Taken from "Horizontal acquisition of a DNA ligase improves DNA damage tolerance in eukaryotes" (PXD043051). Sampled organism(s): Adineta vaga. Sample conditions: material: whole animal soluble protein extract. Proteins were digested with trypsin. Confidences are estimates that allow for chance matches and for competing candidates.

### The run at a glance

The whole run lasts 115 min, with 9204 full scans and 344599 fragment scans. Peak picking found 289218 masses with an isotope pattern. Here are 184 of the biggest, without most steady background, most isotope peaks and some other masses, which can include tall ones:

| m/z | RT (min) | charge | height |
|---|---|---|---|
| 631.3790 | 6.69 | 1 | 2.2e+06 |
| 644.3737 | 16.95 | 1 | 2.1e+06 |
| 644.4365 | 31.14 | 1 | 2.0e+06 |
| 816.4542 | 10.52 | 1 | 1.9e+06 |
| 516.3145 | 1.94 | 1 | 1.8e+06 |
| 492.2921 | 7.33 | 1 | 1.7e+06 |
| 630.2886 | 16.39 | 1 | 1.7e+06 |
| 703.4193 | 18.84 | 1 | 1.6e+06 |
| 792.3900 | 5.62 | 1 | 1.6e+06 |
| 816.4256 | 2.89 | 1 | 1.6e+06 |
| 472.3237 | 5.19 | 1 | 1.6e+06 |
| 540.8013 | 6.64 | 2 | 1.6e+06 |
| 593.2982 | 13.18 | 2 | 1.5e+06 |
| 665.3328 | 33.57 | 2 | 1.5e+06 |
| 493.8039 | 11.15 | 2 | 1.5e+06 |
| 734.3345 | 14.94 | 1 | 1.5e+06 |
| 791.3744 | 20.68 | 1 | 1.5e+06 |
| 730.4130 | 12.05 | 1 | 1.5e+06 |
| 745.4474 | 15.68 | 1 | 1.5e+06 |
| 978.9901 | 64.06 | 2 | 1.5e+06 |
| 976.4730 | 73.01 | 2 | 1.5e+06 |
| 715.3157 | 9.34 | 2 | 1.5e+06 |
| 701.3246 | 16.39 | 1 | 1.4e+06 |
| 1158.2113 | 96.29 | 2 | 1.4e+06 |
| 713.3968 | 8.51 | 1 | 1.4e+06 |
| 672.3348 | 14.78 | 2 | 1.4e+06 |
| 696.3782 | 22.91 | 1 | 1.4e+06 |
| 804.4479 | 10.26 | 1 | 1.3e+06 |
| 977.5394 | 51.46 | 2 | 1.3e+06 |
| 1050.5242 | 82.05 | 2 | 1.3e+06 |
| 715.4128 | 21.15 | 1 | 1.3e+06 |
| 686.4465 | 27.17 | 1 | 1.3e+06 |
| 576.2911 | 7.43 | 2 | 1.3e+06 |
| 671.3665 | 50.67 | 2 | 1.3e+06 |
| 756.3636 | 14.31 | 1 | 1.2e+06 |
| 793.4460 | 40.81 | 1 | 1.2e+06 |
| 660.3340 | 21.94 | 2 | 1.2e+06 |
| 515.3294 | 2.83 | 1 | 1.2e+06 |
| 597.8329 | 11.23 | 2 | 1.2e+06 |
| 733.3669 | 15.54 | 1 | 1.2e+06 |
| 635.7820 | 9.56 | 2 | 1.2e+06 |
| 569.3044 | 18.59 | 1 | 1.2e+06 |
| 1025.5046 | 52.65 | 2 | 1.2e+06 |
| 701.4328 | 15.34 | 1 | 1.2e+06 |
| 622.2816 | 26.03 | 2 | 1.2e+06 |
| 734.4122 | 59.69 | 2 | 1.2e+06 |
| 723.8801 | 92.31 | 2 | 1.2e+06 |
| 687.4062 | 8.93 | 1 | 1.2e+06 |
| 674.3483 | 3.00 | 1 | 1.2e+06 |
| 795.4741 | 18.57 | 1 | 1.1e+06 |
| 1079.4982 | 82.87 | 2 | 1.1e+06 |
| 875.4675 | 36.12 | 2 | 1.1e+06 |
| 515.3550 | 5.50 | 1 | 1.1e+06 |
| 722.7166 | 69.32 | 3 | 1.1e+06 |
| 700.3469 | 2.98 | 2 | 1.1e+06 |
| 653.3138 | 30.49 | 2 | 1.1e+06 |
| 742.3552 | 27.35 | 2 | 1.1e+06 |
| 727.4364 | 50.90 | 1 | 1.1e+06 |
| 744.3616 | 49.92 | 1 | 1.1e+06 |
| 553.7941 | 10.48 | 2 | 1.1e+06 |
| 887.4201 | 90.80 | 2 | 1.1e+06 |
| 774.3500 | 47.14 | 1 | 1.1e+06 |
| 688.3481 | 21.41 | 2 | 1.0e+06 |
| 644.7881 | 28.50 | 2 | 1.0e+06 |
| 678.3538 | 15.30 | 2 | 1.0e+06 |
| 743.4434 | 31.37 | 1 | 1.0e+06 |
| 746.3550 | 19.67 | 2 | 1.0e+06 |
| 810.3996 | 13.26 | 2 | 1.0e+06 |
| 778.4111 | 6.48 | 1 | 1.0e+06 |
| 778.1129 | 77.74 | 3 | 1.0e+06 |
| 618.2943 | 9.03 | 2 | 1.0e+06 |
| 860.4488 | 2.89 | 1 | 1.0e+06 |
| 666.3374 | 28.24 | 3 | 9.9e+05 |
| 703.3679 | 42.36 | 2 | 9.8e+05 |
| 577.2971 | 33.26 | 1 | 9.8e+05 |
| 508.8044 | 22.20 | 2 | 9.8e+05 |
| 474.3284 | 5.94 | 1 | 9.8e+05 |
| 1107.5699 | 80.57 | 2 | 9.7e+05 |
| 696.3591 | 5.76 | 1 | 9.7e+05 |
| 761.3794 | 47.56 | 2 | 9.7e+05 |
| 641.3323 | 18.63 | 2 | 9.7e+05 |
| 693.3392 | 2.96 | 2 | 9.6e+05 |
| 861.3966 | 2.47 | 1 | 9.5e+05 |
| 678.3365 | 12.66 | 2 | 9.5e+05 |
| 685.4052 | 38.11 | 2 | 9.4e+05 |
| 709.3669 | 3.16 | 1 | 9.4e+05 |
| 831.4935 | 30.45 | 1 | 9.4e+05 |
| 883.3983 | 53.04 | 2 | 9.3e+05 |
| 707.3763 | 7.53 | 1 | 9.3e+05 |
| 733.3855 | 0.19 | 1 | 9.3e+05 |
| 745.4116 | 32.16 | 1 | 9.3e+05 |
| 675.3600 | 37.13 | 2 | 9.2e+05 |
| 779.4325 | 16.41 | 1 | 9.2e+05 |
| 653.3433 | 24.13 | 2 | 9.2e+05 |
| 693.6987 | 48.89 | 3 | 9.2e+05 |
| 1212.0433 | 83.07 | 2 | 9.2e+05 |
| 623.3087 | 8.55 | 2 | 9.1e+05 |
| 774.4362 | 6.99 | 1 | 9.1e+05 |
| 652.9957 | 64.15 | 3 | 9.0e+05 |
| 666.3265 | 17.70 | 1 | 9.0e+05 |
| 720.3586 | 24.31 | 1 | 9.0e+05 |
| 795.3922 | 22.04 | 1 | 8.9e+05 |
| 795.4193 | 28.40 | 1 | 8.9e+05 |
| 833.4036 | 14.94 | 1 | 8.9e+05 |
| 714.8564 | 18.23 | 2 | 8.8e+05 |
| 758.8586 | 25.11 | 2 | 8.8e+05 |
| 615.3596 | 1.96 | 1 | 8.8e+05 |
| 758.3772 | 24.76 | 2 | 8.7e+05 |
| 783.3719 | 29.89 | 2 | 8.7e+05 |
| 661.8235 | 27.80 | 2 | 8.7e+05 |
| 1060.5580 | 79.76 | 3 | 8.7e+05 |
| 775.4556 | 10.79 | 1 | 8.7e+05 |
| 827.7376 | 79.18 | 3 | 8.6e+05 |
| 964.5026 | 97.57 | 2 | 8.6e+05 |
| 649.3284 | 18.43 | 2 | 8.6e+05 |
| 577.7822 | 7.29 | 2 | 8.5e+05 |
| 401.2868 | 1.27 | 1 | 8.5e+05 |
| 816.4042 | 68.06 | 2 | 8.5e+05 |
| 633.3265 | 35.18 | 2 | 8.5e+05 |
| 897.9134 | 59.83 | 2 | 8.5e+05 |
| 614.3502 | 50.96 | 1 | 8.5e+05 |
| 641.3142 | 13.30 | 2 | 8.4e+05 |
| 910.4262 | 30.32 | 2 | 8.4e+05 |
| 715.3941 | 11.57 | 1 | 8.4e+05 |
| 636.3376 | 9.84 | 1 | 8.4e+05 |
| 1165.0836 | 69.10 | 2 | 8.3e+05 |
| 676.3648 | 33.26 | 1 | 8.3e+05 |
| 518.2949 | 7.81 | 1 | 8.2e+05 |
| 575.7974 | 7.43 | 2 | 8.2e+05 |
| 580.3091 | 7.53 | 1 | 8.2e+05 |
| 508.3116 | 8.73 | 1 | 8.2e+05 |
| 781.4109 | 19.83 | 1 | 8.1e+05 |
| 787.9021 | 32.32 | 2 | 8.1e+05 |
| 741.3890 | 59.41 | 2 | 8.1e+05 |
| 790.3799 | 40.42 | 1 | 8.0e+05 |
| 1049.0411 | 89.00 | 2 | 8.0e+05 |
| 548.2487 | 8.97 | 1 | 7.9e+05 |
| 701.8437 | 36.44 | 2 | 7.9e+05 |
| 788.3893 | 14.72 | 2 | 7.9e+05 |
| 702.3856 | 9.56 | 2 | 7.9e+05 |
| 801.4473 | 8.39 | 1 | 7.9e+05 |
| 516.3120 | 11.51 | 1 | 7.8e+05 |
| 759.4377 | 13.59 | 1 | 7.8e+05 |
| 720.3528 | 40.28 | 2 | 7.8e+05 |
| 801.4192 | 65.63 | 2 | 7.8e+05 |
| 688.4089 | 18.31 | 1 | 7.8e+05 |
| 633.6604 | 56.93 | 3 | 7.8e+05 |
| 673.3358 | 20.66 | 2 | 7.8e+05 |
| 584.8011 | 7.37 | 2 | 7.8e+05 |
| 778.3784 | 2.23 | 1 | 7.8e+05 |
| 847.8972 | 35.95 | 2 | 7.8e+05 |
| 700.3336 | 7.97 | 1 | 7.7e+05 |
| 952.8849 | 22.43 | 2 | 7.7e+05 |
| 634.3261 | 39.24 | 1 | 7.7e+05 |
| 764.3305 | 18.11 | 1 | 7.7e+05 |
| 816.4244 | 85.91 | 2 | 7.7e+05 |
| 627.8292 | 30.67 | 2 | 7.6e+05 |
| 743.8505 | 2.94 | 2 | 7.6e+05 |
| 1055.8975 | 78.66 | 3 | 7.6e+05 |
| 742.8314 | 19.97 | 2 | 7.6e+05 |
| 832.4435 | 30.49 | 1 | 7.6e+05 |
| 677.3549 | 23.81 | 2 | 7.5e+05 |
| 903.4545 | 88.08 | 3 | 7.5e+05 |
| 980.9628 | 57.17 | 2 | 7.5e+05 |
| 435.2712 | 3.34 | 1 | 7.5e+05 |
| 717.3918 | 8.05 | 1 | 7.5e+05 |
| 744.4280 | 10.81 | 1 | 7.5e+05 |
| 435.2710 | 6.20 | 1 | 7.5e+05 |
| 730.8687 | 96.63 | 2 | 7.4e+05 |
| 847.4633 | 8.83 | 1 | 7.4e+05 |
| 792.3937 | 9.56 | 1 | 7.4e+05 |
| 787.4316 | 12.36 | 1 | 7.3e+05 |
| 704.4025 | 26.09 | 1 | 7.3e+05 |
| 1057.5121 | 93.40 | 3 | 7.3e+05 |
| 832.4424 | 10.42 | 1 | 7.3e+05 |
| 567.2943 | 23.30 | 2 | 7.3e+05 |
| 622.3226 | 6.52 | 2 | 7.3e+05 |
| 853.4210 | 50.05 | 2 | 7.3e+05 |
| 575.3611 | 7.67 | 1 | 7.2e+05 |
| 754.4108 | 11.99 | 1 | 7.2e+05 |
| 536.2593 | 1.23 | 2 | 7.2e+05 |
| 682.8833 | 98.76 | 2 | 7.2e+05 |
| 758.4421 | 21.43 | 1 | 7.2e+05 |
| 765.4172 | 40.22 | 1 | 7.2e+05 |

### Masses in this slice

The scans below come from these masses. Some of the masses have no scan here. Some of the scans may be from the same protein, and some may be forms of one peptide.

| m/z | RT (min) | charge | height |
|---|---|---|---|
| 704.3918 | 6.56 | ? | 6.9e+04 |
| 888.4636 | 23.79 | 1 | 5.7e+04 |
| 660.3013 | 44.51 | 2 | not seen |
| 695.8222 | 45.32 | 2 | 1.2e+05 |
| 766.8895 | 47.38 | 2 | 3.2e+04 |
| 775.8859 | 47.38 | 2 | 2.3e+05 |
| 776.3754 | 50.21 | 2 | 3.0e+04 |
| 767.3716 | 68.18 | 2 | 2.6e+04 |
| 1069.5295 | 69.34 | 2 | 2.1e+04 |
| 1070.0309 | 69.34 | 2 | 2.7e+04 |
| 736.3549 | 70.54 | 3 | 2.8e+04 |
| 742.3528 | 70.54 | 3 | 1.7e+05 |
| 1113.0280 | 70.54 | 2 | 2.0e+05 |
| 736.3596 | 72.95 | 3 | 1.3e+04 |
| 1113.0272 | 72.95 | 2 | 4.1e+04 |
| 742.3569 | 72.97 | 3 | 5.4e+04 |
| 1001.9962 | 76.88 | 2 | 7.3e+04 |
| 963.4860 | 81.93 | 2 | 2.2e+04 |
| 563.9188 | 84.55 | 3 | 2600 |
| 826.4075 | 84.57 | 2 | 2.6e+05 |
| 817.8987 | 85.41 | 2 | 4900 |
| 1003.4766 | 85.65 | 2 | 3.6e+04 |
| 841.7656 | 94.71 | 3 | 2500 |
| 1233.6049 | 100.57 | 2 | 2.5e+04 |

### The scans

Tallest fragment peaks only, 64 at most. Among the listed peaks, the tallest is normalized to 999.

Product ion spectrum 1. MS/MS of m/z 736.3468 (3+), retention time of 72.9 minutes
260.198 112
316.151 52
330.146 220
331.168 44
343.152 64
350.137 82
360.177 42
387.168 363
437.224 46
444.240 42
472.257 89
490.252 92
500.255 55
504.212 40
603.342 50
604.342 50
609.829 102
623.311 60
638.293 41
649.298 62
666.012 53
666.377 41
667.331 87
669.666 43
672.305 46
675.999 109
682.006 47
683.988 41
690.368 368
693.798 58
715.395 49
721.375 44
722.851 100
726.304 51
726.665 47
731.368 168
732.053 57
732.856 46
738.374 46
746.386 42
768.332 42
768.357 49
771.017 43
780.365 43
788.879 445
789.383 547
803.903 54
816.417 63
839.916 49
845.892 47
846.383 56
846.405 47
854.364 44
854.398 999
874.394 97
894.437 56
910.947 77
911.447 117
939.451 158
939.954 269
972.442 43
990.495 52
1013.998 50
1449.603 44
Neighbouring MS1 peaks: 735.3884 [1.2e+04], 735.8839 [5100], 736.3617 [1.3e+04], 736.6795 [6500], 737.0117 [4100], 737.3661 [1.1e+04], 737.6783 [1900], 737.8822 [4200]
Top hit: (-18.01)-EAFGLMDQDRDGSISLDDLK
ID confidence: more likely than not, 75%
Peaks accounted for: 260.20 (y2); 316.15 (internal SLD); 330.15 (b3); 387.17 (b4); 472.26 (a5); 490.25 (y4); 500.26 (b5); 603.34 (y5); 609.83 (y11^2+); 667.33 (y12^2+); 690.37 (y6); 693.80 (b13-18^2+); 722.85 (y13-17^2+); 731.37 (y13^2+); 780.37 (y14-17^2+); 788.88 (y14^2+); 789.38 (y14^2+ iso1); 845.89 (y15-17^2+); 846.38 (a8); 854.40 (y15^2+); 874.39 (b8); 910.95 (y16^2+); 911.45 (y16^2+ iso1); 939.45 (y17^2+); 939.95 (y17^2+ iso1)

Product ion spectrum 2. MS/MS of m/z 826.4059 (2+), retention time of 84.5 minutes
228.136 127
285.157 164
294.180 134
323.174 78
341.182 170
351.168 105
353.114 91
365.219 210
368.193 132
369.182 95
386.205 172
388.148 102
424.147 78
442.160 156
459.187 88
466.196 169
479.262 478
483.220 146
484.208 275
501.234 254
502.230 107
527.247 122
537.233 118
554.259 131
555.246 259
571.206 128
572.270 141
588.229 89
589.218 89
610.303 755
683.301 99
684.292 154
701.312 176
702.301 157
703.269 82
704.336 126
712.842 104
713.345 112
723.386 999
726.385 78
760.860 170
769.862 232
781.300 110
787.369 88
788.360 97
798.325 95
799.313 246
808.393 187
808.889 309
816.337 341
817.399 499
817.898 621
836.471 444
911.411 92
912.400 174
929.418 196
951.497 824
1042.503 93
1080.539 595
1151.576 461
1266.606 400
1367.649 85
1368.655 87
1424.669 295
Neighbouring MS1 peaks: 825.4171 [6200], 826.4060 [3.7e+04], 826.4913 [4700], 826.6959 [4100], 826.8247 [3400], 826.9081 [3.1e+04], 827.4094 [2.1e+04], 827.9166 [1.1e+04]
Top hit: LNGTDAEDILMNAFK
ID confidence: almost certain, 99%
Peaks accounted for: 228.14 (b2); 285.16 (b3); 294.18 (y2); 365.22 (y3); 368.19 (b4-18); 369.18 (b4-17); 386.21 (b4); 388.15 (internal NGTD); 479.26 (y4); 483.22 (b5-18); 484.21 (b5-17); 501.23 (b5); 554.26 (b6-18); 555.25 (b6-17); 572.27 (b6); 610.30 (y5); 683.30 (b7-18); 684.29 (b7-17); 701.31 (b7); 712.84 (y13^2+); 713.35 (y13^2+ iso1); 723.39 (y6); 760.86 (y14-18^2+); 769.86 (y14^2+); 798.33 (b8-18); 799.31 (b8-17); 816.34 (b8); 817.40 (parent-18^2+); 817.90 (parent-17^2+); 836.47 (y7); 911.41 (b9-18); 912.40 (b9-17); 929.42 (b9); 951.50 (y8); 1042.50 (b10); 1080.54 (y9); 1151.58 (y10); 1266.61 (y11); 1367.65 (y12); 1368.66 (y12 iso1); 1424.67 (y13)

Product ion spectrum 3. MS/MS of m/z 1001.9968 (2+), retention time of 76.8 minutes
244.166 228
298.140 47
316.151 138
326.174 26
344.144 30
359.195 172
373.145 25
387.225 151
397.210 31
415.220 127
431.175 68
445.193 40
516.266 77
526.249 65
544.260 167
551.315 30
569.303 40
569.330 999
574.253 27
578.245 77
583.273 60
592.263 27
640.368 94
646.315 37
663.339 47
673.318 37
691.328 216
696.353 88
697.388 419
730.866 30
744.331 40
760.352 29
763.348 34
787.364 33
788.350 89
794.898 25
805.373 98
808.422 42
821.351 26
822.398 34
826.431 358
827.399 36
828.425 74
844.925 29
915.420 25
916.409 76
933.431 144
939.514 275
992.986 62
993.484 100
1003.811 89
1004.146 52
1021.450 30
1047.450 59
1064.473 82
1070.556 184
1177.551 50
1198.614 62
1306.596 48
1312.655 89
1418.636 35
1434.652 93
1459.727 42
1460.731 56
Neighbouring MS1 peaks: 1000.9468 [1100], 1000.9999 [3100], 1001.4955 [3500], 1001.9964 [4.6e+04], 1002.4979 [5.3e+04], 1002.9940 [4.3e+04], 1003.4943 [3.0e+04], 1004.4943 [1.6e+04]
Top hit: no peptide assigned

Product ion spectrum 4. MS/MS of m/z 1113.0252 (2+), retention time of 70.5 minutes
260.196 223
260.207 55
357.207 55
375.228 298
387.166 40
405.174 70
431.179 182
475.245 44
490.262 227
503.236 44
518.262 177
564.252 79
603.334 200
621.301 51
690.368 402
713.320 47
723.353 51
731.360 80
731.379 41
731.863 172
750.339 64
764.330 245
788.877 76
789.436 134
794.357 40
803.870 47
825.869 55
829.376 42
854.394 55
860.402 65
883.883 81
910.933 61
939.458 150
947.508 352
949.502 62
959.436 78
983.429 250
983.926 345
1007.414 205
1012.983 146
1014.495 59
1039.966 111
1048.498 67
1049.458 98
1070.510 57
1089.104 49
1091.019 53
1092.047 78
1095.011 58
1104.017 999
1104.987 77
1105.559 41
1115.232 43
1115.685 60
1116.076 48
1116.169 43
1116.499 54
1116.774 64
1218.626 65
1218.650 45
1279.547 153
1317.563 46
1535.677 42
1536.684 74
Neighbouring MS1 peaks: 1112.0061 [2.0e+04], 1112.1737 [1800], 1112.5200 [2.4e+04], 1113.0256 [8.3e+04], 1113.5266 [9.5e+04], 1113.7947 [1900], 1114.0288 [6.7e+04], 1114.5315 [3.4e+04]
Top hit: EAFGLMDQDRDGSISLDDLK
ID confidence: almost certain, 99%
Peaks accounted for: 260.20 (y2); 357.21 (y3-18); 375.23 (y3); 387.17 (b4-18); 405.17 (b4); 431.18 (internal SLDD); 490.26 (a5); 518.26 (b5); 603.33 (y5); 690.37 (y6); 731.36 (y13^2+); 764.33 (b7); 788.88 (y14^2+); 854.39 (y15^2+); 910.93 (y16^2+); 939.46 (y17^2+); 947.51 (y9); 983.43 (b18^2+); 983.93 (b18^2+ iso1); 1007.41 (b9); 1012.98 (y18^2+); 1039.97 (b19^2+); 1048.50 (y19^2+); 1104.02 (parent-18^2+); 1218.63 (y11); 1317.56 (b12-18); 1535.68 (b14); 1536.68 (b14 iso1)

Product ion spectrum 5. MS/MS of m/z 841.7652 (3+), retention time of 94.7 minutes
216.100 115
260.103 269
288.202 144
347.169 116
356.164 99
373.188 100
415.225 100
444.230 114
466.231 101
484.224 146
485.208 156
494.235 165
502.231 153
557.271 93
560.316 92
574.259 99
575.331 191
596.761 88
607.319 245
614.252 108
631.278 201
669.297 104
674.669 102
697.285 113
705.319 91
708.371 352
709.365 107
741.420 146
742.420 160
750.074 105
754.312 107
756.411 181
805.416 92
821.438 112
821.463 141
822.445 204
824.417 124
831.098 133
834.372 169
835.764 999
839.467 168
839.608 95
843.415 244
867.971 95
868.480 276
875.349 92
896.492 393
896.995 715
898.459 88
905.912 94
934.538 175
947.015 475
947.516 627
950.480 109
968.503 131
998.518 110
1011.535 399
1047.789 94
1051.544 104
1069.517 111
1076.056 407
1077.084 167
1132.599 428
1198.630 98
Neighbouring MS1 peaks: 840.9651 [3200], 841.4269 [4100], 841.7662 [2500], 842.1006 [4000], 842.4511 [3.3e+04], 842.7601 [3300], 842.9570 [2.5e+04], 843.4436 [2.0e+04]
Top hit: QMLEETGGPVNFTK(+57.02)LLTLFGDR
ID confidence: more likely than not, 70%
Peaks accounted for: 216.10 (internal TGG); 260.10 (b2); 347.17 (y3); 356.16 (b3-17); 373.19 (b3); 484.22 (b4-18); 485.21 (b4-17); 494.24 (y4); 502.23 (b4); 607.32 (y5); 614.25 (b5-17); 631.28 (b5); 708.37 (y6); 741.42 (y12^2+); 821.46 (y7); 835.76 (parent-18^3+); 839.47 (y14^2+); 843.42 (b15-17^2+); 867.97 (y15^2+); 896.49 (y16^2+); 897.00 (y16^2+ iso1); 934.54 (y8); 947.02 (y17^2+); 947.52 (y17^2+ iso1); 950.48 (b17-17^2+); 1011.54 (y18^2+); 1076.06 (y19^2+); 1132.60 (y20^2+)

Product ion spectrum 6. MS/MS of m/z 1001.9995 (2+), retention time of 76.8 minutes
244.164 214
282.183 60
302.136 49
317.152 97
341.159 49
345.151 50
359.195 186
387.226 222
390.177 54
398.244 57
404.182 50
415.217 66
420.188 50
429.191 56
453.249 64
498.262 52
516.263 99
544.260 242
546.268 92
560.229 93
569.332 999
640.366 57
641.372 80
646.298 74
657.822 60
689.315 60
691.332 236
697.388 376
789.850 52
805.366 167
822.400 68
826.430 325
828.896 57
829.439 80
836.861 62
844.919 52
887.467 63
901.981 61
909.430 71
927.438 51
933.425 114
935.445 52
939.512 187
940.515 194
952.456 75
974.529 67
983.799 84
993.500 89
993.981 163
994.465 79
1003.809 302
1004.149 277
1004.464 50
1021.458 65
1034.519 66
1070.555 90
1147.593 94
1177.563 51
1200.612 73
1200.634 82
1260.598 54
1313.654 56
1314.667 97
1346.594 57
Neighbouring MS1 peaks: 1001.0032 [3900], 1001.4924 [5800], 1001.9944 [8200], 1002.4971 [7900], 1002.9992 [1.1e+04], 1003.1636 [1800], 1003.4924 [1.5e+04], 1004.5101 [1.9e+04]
Top hit: no peptide assigned

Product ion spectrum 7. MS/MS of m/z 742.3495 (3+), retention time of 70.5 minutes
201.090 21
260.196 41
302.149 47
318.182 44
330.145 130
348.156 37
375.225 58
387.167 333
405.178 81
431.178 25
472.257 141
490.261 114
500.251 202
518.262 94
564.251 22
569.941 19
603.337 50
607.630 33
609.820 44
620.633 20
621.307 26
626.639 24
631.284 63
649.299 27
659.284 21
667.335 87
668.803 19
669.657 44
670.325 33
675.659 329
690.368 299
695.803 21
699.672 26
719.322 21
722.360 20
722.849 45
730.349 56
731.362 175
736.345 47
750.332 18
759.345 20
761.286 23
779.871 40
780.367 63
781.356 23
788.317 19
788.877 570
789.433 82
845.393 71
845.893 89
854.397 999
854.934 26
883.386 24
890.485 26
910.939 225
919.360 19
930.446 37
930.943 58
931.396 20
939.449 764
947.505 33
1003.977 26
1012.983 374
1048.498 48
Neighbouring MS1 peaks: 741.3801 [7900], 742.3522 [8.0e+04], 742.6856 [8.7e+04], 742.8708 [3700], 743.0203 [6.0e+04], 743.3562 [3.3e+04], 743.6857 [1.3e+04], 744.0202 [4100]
The same neutral mass as scan 4, at another charge and at about the same time. The peaks in common include scan 4's y9, y13^2+, y14^2+, y15^2+, y16^2+, y17^2+, y18^2+ and y19^2+.
Top hit: EAFGLMDQDRDGSISLDDLK
ID confidence: almost certain, 99%
Peaks accounted for: 201.09 (b2); 260.20 (y2); 318.18 (internal FGL); 330.15 (b3-18); 348.16 (b3); 375.23 (y3); 387.17 (b4-18); 405.18 (b4); 431.18 (internal SLDD); 500.25 (b5-18); 518.26 (b5); 603.34 (y5); 609.82 (y11^2+); 621.31 (a6); 626.64 (y17^3+); 649.30 (b6); 659.28 (b12-18^2+); 667.34 (y12^2+); 675.66 (y18^3+); 690.37 (y6); 722.36 (y13-18^2+); 722.85 (y13-17^2+); 731.36 (y13^2+); 736.35 (parent-18^3+); 759.35 (b14-18^2+); 779.87 (y14-18^2+); 780.37 (y14-17^2+); 788.88 (y14^2+); 845.39 (y15-18^2+); 845.89 (y15-18^2+ iso1); 854.40 (y15^2+); 890.49 (y8); 910.94 (y16^2+); 930.45 (y17-18^2+); 930.94 (y17-17^2+); 939.45 (y17^2+); 947.51 (y9); 1003.98 (y18-18^2+); 1012.98 (y18^2+); 1048.50 (y19^2+)

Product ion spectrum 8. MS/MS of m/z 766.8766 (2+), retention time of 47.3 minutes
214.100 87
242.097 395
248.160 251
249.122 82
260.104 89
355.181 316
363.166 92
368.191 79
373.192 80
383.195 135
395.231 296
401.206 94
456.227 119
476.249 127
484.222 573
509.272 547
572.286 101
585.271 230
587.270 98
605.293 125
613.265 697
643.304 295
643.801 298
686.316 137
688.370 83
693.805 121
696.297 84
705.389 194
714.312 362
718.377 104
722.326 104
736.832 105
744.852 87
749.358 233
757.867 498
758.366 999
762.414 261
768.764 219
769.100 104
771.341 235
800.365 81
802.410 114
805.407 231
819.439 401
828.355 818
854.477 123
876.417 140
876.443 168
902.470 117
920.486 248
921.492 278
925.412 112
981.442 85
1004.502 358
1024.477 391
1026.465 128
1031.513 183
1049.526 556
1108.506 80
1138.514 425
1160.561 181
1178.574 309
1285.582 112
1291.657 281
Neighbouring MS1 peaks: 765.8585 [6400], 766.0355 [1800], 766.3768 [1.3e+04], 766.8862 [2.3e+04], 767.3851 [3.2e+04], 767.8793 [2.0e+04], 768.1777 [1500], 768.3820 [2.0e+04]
Top hit: QMLE(-18.01)ETGGPVNFTK
ID confidence: about even, 60%
Peaks accounted for: 242.10 (b2-18); 248.16 (y2); 249.12 (internal FT); 260.10 (b2); 355.18 (b3-18); 363.17 (internal NFT); 368.19 (internal GPVN); 373.19 (b3); 395.23 (y3); 456.23 (a4); 484.22 (b4); 509.27 (y4); 585.27 (a5); 613.27 (b5); 686.32 (a6); 688.37 (y6-17); 696.30 (b6-18); 705.39 (y6); 714.31 (b6); 757.87 (parent-18^2+); 758.37 (parent-17^2+); 762.41 (y7); 771.34 (b7); 800.37 (a8); 802.41 (y8-17); 819.44 (y8); 828.36 (b8); 902.47 (y9-18); 920.49 (y9); 921.49 (y9 iso1); 925.41 (b9); 1024.48 (b10); 1031.51 (y10-18); 1049.53 (y10); 1138.51 (b11); 1160.56 (y11); 1285.58 (b12)

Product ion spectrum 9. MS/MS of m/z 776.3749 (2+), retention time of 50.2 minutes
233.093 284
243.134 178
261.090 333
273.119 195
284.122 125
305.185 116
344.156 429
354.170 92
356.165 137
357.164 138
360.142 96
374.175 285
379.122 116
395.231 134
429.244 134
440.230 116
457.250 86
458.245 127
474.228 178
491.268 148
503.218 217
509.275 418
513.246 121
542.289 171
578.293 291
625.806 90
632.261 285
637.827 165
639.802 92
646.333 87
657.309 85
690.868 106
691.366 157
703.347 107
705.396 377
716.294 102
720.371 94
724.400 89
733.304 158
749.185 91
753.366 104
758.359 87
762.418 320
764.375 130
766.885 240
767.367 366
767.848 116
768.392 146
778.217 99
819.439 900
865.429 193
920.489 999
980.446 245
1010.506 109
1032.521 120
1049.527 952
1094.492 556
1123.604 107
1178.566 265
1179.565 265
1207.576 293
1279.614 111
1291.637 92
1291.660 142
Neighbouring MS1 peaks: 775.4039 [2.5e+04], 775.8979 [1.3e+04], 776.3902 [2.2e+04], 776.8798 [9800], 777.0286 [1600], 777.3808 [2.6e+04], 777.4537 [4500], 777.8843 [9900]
Top hit: EMLEETGGPVNFTK
ID confidence: almost certain, 99%
Peaks accounted for: 233.09 (a2); 243.13 (internal LE); 261.09 (b2); 356.17 (b3-18); 360.14 (internal EET); 374.18 (b3); 395.23 (y3); 491.27 (y4-18); 503.22 (b4); 509.28 (y4); 632.26 (b5); 637.83 (y12-17^2+); 646.33 (y12^2+); 703.35 (y13-17^2+); 705.40 (y6); 733.30 (b6); 762.42 (y7); 767.37 (parent-18^2+); 819.44 (y8); 920.49 (y9); 1049.53 (y10); 1178.57 (y11); 1179.57 (y11 iso1); 1291.66 (y12)

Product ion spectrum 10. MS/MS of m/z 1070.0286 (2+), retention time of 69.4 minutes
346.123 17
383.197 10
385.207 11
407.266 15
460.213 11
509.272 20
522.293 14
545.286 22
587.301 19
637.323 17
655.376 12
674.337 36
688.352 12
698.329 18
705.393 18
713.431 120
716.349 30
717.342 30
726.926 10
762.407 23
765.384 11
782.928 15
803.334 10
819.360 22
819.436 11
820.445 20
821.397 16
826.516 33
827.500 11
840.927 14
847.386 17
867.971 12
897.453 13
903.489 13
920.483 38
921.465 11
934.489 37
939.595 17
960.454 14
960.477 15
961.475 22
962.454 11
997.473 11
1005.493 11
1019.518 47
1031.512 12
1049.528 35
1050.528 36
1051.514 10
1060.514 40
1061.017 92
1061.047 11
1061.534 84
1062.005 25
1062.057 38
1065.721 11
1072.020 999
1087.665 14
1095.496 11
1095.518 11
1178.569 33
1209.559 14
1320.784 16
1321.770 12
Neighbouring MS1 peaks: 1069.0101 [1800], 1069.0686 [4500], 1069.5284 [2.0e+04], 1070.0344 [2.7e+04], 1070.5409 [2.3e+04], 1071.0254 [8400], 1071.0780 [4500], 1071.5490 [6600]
Top hit: ESELKEMLEETGGPVNFTK selected as M+1
ID confidence: highly likely, 90%
Peaks accounted for: 346.12 (b3); 509.27 (y4); 587.30 (b5); 637.32 (y12-18^2+); 688.35 (a6); 698.33 (b6-18); 705.39 (y6); 716.35 (b6); 762.41 (y7); 819.44 (y8); 820.45 (y8 iso1); 847.39 (b7); 920.48 (y9); 960.48 (b8); 961.48 (y17^2+); 1031.51 (y10-18); 1049.53 (y10); 1050.53 (y10 iso1); 1060.51 (parent-18^2+); 1061.02 (parent-17^2+); 1178.57 (y11)
Probable second peptide in the scan: LGYAGNNEPHFIIPSAIAVR (2+), giving 713.43 (y7); 819.36 (b8); 826.52 (y8); 939.60 (y9); 1320.78 (y12)

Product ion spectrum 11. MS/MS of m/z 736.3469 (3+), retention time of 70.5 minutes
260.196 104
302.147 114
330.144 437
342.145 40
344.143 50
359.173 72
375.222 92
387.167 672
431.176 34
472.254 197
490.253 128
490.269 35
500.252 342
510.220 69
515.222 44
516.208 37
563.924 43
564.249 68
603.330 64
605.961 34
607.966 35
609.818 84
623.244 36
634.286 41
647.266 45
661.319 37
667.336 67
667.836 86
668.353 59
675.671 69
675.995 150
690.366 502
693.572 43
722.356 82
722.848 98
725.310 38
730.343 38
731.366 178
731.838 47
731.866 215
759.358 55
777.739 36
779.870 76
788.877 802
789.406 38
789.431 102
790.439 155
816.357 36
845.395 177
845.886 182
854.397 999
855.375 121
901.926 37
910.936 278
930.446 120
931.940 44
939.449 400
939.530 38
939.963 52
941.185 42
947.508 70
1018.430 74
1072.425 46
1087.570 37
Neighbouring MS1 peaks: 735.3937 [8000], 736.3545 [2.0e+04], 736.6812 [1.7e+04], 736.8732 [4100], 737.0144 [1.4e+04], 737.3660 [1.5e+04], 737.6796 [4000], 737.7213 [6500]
Compared with scan 7, this peptide measures about 18.01 Da lighter. Shared peaks include that scan's y9, y11^2+, y12^2+, y13^2+, y14^2+, y15^2+, y16^2+ and y17^2+. Shifted by that mass: that scan's b3 to 330.14, b4 to 387.17, b5 to 500.25.
Top hit: (-18.01)-EAFGLMDQDRDGSISLDDLK
ID confidence: more likely than not, 75%
Peaks accounted for: 260.20 (y2); 302.15 (a3); 330.14 (b3); 344.14 (internal LDD); 359.17 (a4); 375.22 (y3); 387.17 (b4); 431.18 (internal SLDD); 472.25 (a5); 490.25 (y4); 500.25 (b5); 515.22 (internal DQDR); 564.25 (b10-18^2+); 603.33 (y5); 609.82 (y11^2+); 667.34 (y12^2+); 667.84 (y12^2+ iso1); 690.37 (y6); 722.36 (y13-18^2+); 722.85 (y13-17^2+); 730.34 (parent-18^3+); 731.37 (y13^2+); 731.87 (y13^2+ iso1); 779.87 (y14-18^2+); 788.88 (y14^2+); 845.40 (y15-18^2+); 845.89 (y15-17^2+); 854.40 (y15^2+); 901.93 (y16-18^2+); 910.94 (y16^2+); 930.45 (y17-18^2+); 939.45 (y17^2+); 947.51 (y9)

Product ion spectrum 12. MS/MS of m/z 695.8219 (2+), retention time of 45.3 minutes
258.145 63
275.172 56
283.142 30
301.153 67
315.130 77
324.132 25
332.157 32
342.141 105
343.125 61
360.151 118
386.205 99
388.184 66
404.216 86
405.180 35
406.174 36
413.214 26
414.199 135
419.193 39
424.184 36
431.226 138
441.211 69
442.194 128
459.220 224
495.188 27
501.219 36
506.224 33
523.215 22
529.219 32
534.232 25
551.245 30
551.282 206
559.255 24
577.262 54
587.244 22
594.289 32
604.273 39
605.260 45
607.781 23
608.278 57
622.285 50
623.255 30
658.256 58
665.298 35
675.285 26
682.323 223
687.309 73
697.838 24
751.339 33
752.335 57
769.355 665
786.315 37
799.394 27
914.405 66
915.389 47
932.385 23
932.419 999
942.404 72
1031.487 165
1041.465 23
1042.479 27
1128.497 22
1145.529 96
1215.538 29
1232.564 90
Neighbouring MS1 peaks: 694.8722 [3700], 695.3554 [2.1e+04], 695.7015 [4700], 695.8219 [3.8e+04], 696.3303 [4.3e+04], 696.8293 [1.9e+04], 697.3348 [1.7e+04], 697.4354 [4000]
Top hit: ASSNVYSMFEQK
ID confidence: almost certain, 99%
Peaks accounted for: 258.15 (y2-17); 275.17 (y2); 283.14 (internal SNV-18); 301.15 (internal SNV); 332.16 (a4); 342.14 (b4-18); 343.13 (b4-17); 360.15 (b4); 386.21 (y3-18); 388.18 (internal SSNV); 404.22 (y3); 405.18 (internal FEQ); 431.23 (a5); 441.21 (b5-18); 442.19 (b5-17); 459.22 (b5); 495.19 (internal SMFE); 551.28 (y4); 594.29 (a6); 604.27 (b6-18); 605.26 (b6-17); 607.78 (y10-18^2+); 608.28 (y10-17^2+); 622.29 (b6); 665.30 (y5-17); 682.32 (y5); 687.31 (parent-17^2+); 751.34 (y6-18); 752.34 (y6-17); 769.36 (y6); 914.41 (y7-18); 915.39 (y7-17); 932.42 (y7); 1031.49 (y8); 1128.50 (y9-17); 1145.53 (y9); 1215.54 (y10-17); 1232.56 (y10)

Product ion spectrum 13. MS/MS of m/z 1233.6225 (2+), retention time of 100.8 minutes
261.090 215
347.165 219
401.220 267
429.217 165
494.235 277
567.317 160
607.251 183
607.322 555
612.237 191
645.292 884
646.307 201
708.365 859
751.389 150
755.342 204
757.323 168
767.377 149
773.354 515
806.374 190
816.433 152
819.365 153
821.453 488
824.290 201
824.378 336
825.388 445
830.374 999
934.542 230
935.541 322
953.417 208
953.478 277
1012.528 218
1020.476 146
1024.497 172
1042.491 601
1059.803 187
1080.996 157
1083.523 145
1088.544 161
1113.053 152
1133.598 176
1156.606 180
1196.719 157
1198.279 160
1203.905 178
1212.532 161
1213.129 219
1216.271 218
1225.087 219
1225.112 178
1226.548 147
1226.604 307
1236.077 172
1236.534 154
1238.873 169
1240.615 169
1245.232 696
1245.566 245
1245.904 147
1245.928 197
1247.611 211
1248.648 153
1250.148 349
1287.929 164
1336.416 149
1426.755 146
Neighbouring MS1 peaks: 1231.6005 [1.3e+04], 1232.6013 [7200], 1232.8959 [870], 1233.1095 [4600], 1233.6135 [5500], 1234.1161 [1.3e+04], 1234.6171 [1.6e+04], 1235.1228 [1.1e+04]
Top hit: QMLEETGGPVNFTKLLTLFGDR
ID confidence: more likely than not, 70%
Peaks accounted for: 347.17 (y3); 494.24 (y4); 607.32 (y5); 708.37 (y6); 821.45 (y7); 934.54 (y8); 1042.49 (b10); 1225.11 (parent-17^2+)

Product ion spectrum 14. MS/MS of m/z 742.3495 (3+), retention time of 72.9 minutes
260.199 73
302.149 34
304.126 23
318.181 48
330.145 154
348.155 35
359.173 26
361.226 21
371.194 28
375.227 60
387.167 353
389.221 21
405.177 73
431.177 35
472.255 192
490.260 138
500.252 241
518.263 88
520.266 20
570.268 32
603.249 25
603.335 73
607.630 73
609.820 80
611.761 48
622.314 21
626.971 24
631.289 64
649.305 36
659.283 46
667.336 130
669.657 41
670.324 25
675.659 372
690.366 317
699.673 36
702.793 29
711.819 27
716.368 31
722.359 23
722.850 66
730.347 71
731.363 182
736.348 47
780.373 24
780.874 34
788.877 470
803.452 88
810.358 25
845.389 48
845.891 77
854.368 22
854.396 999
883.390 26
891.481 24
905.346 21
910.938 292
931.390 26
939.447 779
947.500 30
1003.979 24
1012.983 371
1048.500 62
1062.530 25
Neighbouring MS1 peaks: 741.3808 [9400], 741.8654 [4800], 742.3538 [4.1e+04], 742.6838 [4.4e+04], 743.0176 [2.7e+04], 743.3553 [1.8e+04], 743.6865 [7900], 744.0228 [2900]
Same precursor as scan 7, but 2 min later. Shared peaks include that scan's y13^2+, y14^2+, y15^2+, y16^2+, y17^2+, y18^2+, y18^3+ and y19^2+.
Top hit: EAFGLMDQDRDGSISLDDLK
ID confidence: almost certain, 99%
Peaks accounted for: 260.20 (y2); 318.18 (internal FGL); 330.15 (b3-18); 348.16 (b3); 375.23 (y3); 387.17 (b4-18); 389.22 (internal AFGL); 405.18 (b4); 431.18 (internal SLDD); 500.25 (b5-18); 518.26 (b5); 603.34 (y5); 609.82 (y11^2+); 631.29 (b6-18); 649.31 (b6); 659.28 (b12-18^2+); 667.34 (y12^2+); 675.66 (y18^3+); 690.37 (y6); 702.79 (b13-18^2+); 722.36 (y13-18^2+); 722.85 (y13-17^2+); 731.36 (y13^2+); 736.35 (parent-18^3+); 780.37 (y14-17^2+); 780.87 (y14-17^2+ iso1); 788.88 (y14^2+); 803.45 (y7); 845.39 (y15-18^2+); 845.89 (y15-17^2+); 854.40 (y15^2+); 910.94 (y16^2+); 939.45 (y17^2+); 947.50 (y9); 1003.98 (y18-18^2+); 1012.98 (y18^2+); 1048.50 (y19^2+); 1062.53 (y10)

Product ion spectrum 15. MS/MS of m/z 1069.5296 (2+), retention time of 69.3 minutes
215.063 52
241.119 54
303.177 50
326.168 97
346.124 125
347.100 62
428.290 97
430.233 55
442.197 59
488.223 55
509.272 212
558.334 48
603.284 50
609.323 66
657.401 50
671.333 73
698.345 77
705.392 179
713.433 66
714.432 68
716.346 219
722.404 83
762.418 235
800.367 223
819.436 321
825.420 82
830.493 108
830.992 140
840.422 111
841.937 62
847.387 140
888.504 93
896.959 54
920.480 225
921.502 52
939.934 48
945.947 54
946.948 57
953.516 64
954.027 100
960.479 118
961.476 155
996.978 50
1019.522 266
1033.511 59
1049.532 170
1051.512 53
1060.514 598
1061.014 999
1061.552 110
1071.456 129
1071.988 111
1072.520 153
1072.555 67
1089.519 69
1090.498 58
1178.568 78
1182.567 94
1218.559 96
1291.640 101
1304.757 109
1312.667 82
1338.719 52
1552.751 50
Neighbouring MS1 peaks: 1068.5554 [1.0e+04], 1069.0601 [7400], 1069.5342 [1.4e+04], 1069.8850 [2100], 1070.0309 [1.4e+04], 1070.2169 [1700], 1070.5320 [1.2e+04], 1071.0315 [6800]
Against scan 9, this peptide measures about 586.31 Da heavier. The peaks in common include scan 9's y4, y6, y7, y8, y9, y10, y11 and y12. Shifted by that mass: scan 9's b2 to 847.39 (b7 here), b3 to 960.48 (b8 here), b4 to 1089.52 (b9 here), b5 to 1218.56 (b10 here).
Top hit: ESELKEMLEETGGPVNFTK
ID confidence: almost certain, 99%
Peaks accounted for: 346.12 (b3); 509.27 (y4); 698.35 (b6-18); 705.39 (y6); 716.35 (b6); 762.42 (y7); 819.44 (y8); 840.42 (y15^2+); 847.39 (b7); 896.96 (y16^2+); 920.48 (y9); 945.95 (b17^2+); 960.48 (b8); 961.48 (y17^2+); 1049.53 (y10); 1060.51 (parent-18^2+); 1061.01 (parent-17^2+); 1089.52 (b9); 1178.57 (y11); 1218.56 (b10); 1291.64 (y12)

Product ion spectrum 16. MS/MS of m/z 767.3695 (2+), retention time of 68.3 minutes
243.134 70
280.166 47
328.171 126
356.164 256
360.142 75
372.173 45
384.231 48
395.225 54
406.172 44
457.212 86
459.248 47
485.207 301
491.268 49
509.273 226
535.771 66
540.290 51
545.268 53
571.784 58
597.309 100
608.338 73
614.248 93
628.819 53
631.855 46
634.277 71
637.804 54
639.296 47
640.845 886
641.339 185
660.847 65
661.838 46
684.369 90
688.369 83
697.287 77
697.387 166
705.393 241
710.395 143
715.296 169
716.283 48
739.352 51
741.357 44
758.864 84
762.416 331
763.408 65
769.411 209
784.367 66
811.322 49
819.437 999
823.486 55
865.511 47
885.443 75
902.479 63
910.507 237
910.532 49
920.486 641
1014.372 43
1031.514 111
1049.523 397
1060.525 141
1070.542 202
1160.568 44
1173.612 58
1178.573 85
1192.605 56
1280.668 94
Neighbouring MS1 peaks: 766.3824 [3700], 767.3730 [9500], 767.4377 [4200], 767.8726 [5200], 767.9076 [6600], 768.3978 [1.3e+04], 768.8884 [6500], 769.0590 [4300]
Top hit: (-17.03)-QMLEETGGPVNFTK
ID confidence: almost certain, 99%
Peaks accounted for: 243.13 (internal LE); 328.17 (a3); 356.16 (b3); 360.14 (internal EET); 395.23 (y3); 457.21 (a4); 485.21 (b4); 491.27 (y4-18); 509.27 (y4); 608.34 (y5); 614.25 (b5); 688.37 (y6-17); 697.29 (b6-18); 705.39 (y6); 715.30 (b6); 762.42 (y7); 811.32 (b8-18); 819.44 (y8); 902.48 (y9-18); 920.49 (y9); 1031.51 (y10-18); 1049.52 (y10); 1160.57 (y11-18); 1178.57 (y11)

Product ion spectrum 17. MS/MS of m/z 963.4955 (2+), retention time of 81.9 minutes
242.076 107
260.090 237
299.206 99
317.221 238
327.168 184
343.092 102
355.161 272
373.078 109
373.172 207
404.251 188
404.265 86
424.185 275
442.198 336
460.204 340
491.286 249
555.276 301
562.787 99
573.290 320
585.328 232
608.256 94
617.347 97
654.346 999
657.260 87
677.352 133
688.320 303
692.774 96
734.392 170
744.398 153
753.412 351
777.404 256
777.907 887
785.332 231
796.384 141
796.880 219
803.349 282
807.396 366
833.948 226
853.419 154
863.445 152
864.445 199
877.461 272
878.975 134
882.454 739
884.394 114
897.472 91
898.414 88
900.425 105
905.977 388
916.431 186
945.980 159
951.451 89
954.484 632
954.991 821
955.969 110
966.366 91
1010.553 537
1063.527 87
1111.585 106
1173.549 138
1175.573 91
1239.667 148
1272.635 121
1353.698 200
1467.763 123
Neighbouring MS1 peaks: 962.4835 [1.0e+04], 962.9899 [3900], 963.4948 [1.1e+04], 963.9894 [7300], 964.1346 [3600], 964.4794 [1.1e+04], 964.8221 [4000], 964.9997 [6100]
Top hit: DGSISLDDLKEVYSSLGK
ID confidence: almost certain, 99%
Peaks accounted for: 242.08 (b3-18); 260.09 (b3); 317.22 (y3); 355.16 (b4-18); 373.17 (b4); 404.25 (y4); 442.20 (b5-18); 460.20 (b5); 491.29 (y5); 555.28 (b6-18); 573.29 (b6); 654.35 (y6); 677.35 (y12^2+); 688.32 (b7); 753.41 (y7); 777.40 (y14^2+); 785.33 (b8-18); 796.38 (b15-18^2+); 796.88 (b15-17^2+); 803.35 (b8); 833.95 (y15^2+); 853.42 (b16-17^2+); 864.45 (y8-18); 877.46 (y16^2+); 882.45 (y8); 897.47 (y17-17^2+); 898.41 (b9-18); 905.98 (y17^2+); 916.43 (b9); 954.48 (parent-18^2+); 954.99 (parent-17^2+); 1010.55 (y9); 1173.55 (b11); 1272.64 (b12); 1353.70 (y12)

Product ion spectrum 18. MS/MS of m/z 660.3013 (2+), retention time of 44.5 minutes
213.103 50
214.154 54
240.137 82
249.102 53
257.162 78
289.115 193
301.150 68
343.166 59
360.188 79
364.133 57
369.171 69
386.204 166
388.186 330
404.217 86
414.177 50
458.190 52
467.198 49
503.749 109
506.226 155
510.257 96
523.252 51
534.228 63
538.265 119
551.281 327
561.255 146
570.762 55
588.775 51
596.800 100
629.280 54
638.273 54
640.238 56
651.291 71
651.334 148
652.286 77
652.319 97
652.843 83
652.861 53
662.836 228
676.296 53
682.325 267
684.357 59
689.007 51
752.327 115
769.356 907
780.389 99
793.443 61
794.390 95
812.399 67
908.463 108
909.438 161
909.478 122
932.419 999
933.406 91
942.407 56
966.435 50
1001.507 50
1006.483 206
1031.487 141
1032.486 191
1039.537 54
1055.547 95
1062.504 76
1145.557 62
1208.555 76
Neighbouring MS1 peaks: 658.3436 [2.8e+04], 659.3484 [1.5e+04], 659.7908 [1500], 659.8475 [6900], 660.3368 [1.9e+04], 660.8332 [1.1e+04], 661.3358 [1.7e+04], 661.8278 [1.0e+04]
Relative to scan 12, the neutral mass is about 71.04 Da lighter. Recurring here: that scan's y3, y4, y5, y6, y7 and y8. Shifted by that mass: scan 12's b4 to 289.12 (b3 here), b5 to 388.19 (b4 here).
Top hit: SSNVYSMFEQK
ID confidence: almost certain, 99%
Peaks accounted for: 257.16 (y2-18); 289.12 (b3); 301.15 (internal SNV); 360.19 (a4); 386.20 (y3-18); 388.19 (b4); 404.22 (y3); 534.23 (b5-17); 551.28 (y4); 638.27 (b6); 651.29 (parent-18^2+); 682.33 (y5); 752.33 (y6-17); 769.36 (y6); 932.42 (y7); 1031.49 (y8)

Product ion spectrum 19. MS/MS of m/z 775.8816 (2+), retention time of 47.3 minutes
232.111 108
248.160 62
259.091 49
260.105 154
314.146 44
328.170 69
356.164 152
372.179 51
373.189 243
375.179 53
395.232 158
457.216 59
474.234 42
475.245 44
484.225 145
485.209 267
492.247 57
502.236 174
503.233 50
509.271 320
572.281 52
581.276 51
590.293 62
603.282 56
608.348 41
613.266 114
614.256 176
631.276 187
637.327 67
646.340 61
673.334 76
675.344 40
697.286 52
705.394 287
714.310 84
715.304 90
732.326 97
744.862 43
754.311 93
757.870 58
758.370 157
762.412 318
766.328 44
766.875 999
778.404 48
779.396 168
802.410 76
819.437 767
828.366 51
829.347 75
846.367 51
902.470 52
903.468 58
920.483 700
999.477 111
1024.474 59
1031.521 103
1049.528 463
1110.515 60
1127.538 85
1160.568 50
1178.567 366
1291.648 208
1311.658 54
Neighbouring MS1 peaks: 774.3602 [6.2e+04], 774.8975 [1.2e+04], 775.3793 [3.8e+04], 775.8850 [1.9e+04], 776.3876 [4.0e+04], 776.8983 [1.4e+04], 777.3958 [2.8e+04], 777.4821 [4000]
Relative to scan 16, this peptide measures about 17.02 Da heavier. Recurring here: that scan's y4, y5, y6, y7, y8, y9, y10 and y11. Shifted by that mass: scan 16's b3 to 373.19, b4 to 502.24, b5 to 631.28, b6 to 732.33.
Top hit: QMLEETGGPVNFTK
ID confidence: almost certain, 99%
Peaks accounted for: 232.11 (a2); 248.16 (y2); 259.09 (internal EE); 260.11 (b2); 356.16 (b3-17); 372.18 (internal LEE); 373.19 (b3); 395.23 (y3); 484.23 (b4-18); 485.21 (b4-17); 492.25 (y4-17); 502.24 (b4); 509.27 (y4); 581.28 (y11-17^2+); 603.28 (a5); 608.35 (y5); 613.27 (b5-18); 614.26 (b5-17); 631.28 (b5); 637.33 (y12-18^2+); 646.34 (y12^2+); 705.39 (y6); 714.31 (b6-18); 715.30 (b6-17); 732.33 (b6); 762.41 (y7); 766.88 (parent-18^2+); 802.41 (y8-17); 819.44 (y8); 828.37 (b8-18); 829.35 (b8-17); 846.37 (b8); 902.47 (y9-18); 903.47 (y9-17); 920.48 (y9); 1024.47 (b10-18); 1031.52 (y10-18); 1049.53 (y10); 1160.57 (y11-18); 1178.57 (y11); 1291.65 (y12)

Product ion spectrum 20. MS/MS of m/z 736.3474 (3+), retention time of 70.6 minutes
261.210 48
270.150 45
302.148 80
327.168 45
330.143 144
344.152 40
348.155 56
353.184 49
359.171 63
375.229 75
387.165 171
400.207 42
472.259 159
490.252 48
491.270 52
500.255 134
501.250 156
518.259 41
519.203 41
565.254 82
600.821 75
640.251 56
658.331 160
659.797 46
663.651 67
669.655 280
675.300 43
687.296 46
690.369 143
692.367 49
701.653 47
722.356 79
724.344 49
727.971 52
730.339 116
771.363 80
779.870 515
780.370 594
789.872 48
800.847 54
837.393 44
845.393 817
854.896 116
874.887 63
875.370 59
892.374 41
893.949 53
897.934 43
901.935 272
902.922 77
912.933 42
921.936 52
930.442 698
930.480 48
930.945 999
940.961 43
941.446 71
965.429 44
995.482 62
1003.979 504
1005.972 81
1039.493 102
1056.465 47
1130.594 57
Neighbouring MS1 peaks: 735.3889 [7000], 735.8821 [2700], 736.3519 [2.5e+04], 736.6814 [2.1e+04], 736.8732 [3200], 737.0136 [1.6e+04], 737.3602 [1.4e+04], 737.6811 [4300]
Top hit: EAFGLMDQDRD(-18.01)GSISLDDLK
ID confidence: about even, 40%
Alternatives: EAFGLMDQDRDGS(-18.01)ISLDDLK [less likely, 35%]; EAFGLMDQD(-18.01)RDGSISLDDLK [less likely, 15%]
These differ only in where the modification sits.
Fragments explained for the first candidate: 330.14 (b3-18); 348.16 (b3); 375.23 (y3); 387.17 (b4-18); 490.25 (y4); 500.26 (b5-18); 518.26 (b5); 600.82 (y11^2+); 658.33 (y12^2+); 669.66 (y18^3+); 690.37 (y6); 722.36 (y13^2+); 730.34 (parent-18^3+); 771.36 (y14-17^2+); 779.87 (y14^2+); 780.37 (y14^2+ iso1); 845.39 (y15^2+); 875.37 (b8-17); 892.37 (b8); 901.94 (y16^2+); 921.94 (y17-17^2+); 930.44 (y17^2+); 930.48 (y9-17); 930.95 (y17^2+ iso1); 965.43 (b18-18^2+); 1003.98 (y18^2+); 1039.49 (y19^2+)

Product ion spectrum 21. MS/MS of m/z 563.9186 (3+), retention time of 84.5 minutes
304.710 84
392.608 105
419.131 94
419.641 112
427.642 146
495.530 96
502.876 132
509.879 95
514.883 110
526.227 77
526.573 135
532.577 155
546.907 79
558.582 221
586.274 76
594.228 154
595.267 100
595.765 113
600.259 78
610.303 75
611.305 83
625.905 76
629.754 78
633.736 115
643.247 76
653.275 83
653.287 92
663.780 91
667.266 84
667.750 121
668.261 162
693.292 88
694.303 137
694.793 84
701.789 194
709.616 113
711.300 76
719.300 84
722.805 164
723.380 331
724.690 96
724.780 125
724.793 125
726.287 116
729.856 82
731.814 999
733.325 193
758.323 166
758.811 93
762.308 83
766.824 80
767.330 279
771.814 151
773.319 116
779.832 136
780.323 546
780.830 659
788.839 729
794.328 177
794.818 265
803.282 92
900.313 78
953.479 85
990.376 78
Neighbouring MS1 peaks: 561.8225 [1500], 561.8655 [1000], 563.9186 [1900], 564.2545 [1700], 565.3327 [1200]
Top hit: LNGTDAEDILMNAFK + a calcium ion in place of two protons (+37.947 Da) (site open)
ID confidence: about even, 40%
Peaks accounted for: 526.23 (y14^3+); 595.27 (y10^2+); 595.77 (y10^2+ iso1); 610.30 (y5); 694.30 (y12-18^2+); 694.79 (y12-17^2+); 722.81 (y13-18^2+); 723.38 (y6); 731.81 (y13^2+); 779.83 (y14-18^2+); 780.32 (y14-17^2+); 780.83 (y14-17^2+ iso1); 788.84 (y14^2+)

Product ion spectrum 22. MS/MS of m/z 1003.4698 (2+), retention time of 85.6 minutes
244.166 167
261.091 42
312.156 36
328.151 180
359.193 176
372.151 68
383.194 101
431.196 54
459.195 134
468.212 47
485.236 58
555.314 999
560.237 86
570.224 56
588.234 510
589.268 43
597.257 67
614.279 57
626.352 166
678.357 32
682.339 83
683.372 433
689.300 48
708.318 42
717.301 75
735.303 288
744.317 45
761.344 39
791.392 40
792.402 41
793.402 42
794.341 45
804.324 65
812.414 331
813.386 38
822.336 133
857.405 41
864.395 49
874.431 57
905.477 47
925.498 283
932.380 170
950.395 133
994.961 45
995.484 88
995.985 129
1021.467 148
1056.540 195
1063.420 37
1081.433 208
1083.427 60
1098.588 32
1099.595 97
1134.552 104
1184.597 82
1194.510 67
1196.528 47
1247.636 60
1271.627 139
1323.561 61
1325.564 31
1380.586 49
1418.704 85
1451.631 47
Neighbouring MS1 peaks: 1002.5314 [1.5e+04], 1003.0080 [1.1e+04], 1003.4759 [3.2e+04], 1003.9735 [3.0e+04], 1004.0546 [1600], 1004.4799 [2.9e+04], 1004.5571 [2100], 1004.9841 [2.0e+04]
Top hit: LSDVEFN(+0.98)QM(+15.99)LEGAPVDPK
ID confidence: about even, 45%
Alternatives: LSDVEFNQ(+0.98)M(+15.99)LEGAPVDPK [less likely, 20%]
These differ only in where the modification sits.
Fragments explained for the first candidate: 244.17 (y2); 312.16 (internal PVD); 359.19 (y3); 383.19 (internal APVD); 555.31 (y5); 626.35 (y6); 683.37 (y7); 812.41 (y8); 925.50 (y9); 994.96 (parent-17^2+); 1323.56 (b11); 1380.59 (b12); 1451.63 (b13)

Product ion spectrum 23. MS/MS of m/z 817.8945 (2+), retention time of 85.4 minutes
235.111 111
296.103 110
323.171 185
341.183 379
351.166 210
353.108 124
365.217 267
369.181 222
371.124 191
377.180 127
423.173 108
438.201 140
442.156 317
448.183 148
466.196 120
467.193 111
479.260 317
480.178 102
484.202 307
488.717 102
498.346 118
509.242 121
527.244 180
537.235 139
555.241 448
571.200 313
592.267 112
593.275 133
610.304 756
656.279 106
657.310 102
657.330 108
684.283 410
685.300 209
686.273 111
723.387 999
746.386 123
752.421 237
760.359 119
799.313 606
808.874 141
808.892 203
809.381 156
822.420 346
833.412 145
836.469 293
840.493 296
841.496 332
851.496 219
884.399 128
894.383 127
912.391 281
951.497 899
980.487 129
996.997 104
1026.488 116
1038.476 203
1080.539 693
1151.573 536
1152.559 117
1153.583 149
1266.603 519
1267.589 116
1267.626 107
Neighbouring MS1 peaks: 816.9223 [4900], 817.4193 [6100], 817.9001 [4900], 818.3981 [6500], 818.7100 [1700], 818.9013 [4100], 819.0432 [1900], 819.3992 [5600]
Against scan 2, the neutral mass is about 17.02 Da lighter. Recurring here: scan 2's y4, y5, y6, y7, y8, y9, y10 and y11. Shifted by that mass: scan 2's b4 to 369.18, b5 to 484.20, b6 to 555.24, b7 to 684.28, b8 to 799.31.
Top hit: LN(-17.03)GTDAEDILMNAFK
ID confidence: more likely than not, 70%
Peaks accounted for: 341.18 (a4); 351.17 (b4-18); 365.22 (y3); 369.18 (b4); 466.20 (b5-18); 479.26 (y4); 484.20 (b5); 527.24 (a6); 537.24 (b6-18); 555.24 (b6); 593.28 (y5-17); 610.30 (y5); 684.28 (b7); 723.39 (y6); 799.31 (b8); 808.89 (parent-18^2+); 809.38 (parent-17^2+); 836.47 (y7); 884.40 (a9); 894.38 (b9-18); 912.39 (b9); 951.50 (y8); 1080.54 (y9); 1151.57 (y10); 1266.60 (y11)

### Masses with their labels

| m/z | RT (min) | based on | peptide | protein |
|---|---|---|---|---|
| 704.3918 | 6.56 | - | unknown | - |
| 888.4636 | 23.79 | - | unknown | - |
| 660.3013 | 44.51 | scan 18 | SSNVYSMFEQK | EF-hand domain-containing protein (A0A813T690) |
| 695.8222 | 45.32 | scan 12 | ASSNVYSMFEQK | EF-hand domain-containing protein (A0A813T690) |
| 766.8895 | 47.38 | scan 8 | QMLE(-18.01)ETGGPVNFTK (uncertain) | EF-hand domain-containing protein (A0A813T690), if the peptide is right |
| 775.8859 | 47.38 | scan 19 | QMLEETGGPVNFTK | EF-hand domain-containing protein (A0A813T690) |
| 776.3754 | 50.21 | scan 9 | EMLEETGGPVNFTK | EF-hand domain-containing protein (A0A813T690) (or a close relative) |
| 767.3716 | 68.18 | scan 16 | (-17.03)-QMLEETGGPVNFTK | EF-hand domain-containing protein (A0A813T690) |
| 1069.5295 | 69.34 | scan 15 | ESELKEMLEETGGPVNFTK | a variant or close relative of EF-hand domain-containing protein (A0A813T690) |
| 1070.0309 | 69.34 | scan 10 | ESELKEMLEETGGPVNFTK selected as M+1 | a variant or close relative of EF-hand domain-containing protein (A0A813T690) |
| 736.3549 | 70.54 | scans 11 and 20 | (-18.01)-EAFGLMDQDRDGSISLDDLK (uncertain) | EF-hand domain-containing protein (A0A813T690), if the peptide is right |
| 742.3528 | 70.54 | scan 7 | EAFGLMDQDRDGSISLDDLK | EF-hand domain-containing protein (A0A813T690) |
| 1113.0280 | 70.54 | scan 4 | EAFGLMDQDRDGSISLDDLK | EF-hand domain-containing protein (A0A813T690) |
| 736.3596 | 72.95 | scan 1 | (-18.01)-EAFGLMDQDRDGSISLDDLK (uncertain) | EF-hand domain-containing protein (A0A813T690), if the peptide is right |
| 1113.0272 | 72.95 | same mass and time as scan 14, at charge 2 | EAFGLMDQDRDGSISLDDLK | EF-hand domain-containing protein (A0A813T690) |
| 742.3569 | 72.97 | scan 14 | EAFGLMDQDRDGSISLDDLK | EF-hand domain-containing protein (A0A813T690) |
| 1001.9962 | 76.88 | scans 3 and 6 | unknown | - |
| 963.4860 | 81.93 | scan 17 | DGSISLDDLKEVYSSLGK | EF-hand domain-containing protein (A0A813T690) |
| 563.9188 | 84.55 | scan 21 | LNGTDAEDILMNAFK plus a calcium ion in place of two protons (+37.947 Da), site not determined (only a guess) | EF-hand domain-containing protein (A0A813T690), if the peptide is right |
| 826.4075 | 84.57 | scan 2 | LNGTDAEDILMNAFK | EF-hand domain-containing protein (A0A813T690) |
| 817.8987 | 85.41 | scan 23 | LN(-17.03)GTDAEDILMNAFK (uncertain) | EF-hand domain-containing protein (A0A813T690), if the peptide is right |
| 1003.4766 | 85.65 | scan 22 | LSDVEFN(+0.98)QM(+15.99)LEGAPVDPK (only a guess) | a variant or close relative of EF-hand domain-containing protein (A0A813T690), if the peptide is right |
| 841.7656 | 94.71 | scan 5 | QMLEETGGPVNFTK(+57.02)LLTLFGDR (uncertain) | EF-hand domain-containing protein (A0A813T690), if the peptide is right |
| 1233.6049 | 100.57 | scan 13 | QMLEETGGPVNFTKLLTLFGDR (uncertain) | EF-hand domain-containing protein (A0A813T690), if the peptide is right |

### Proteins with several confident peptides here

- Scans 2, 4, 7, 9, 10, 12, 14, 15, 16, 17, 18, 19 and 20: 8 peptides of EF-hand domain-containing protein (EDS130_LOCUS5275, A0A813T690, Adineta ricciae) or of its close relatives. Scans 1, 5, 8, 11, 13, 21, 22 and 23 may belong here too.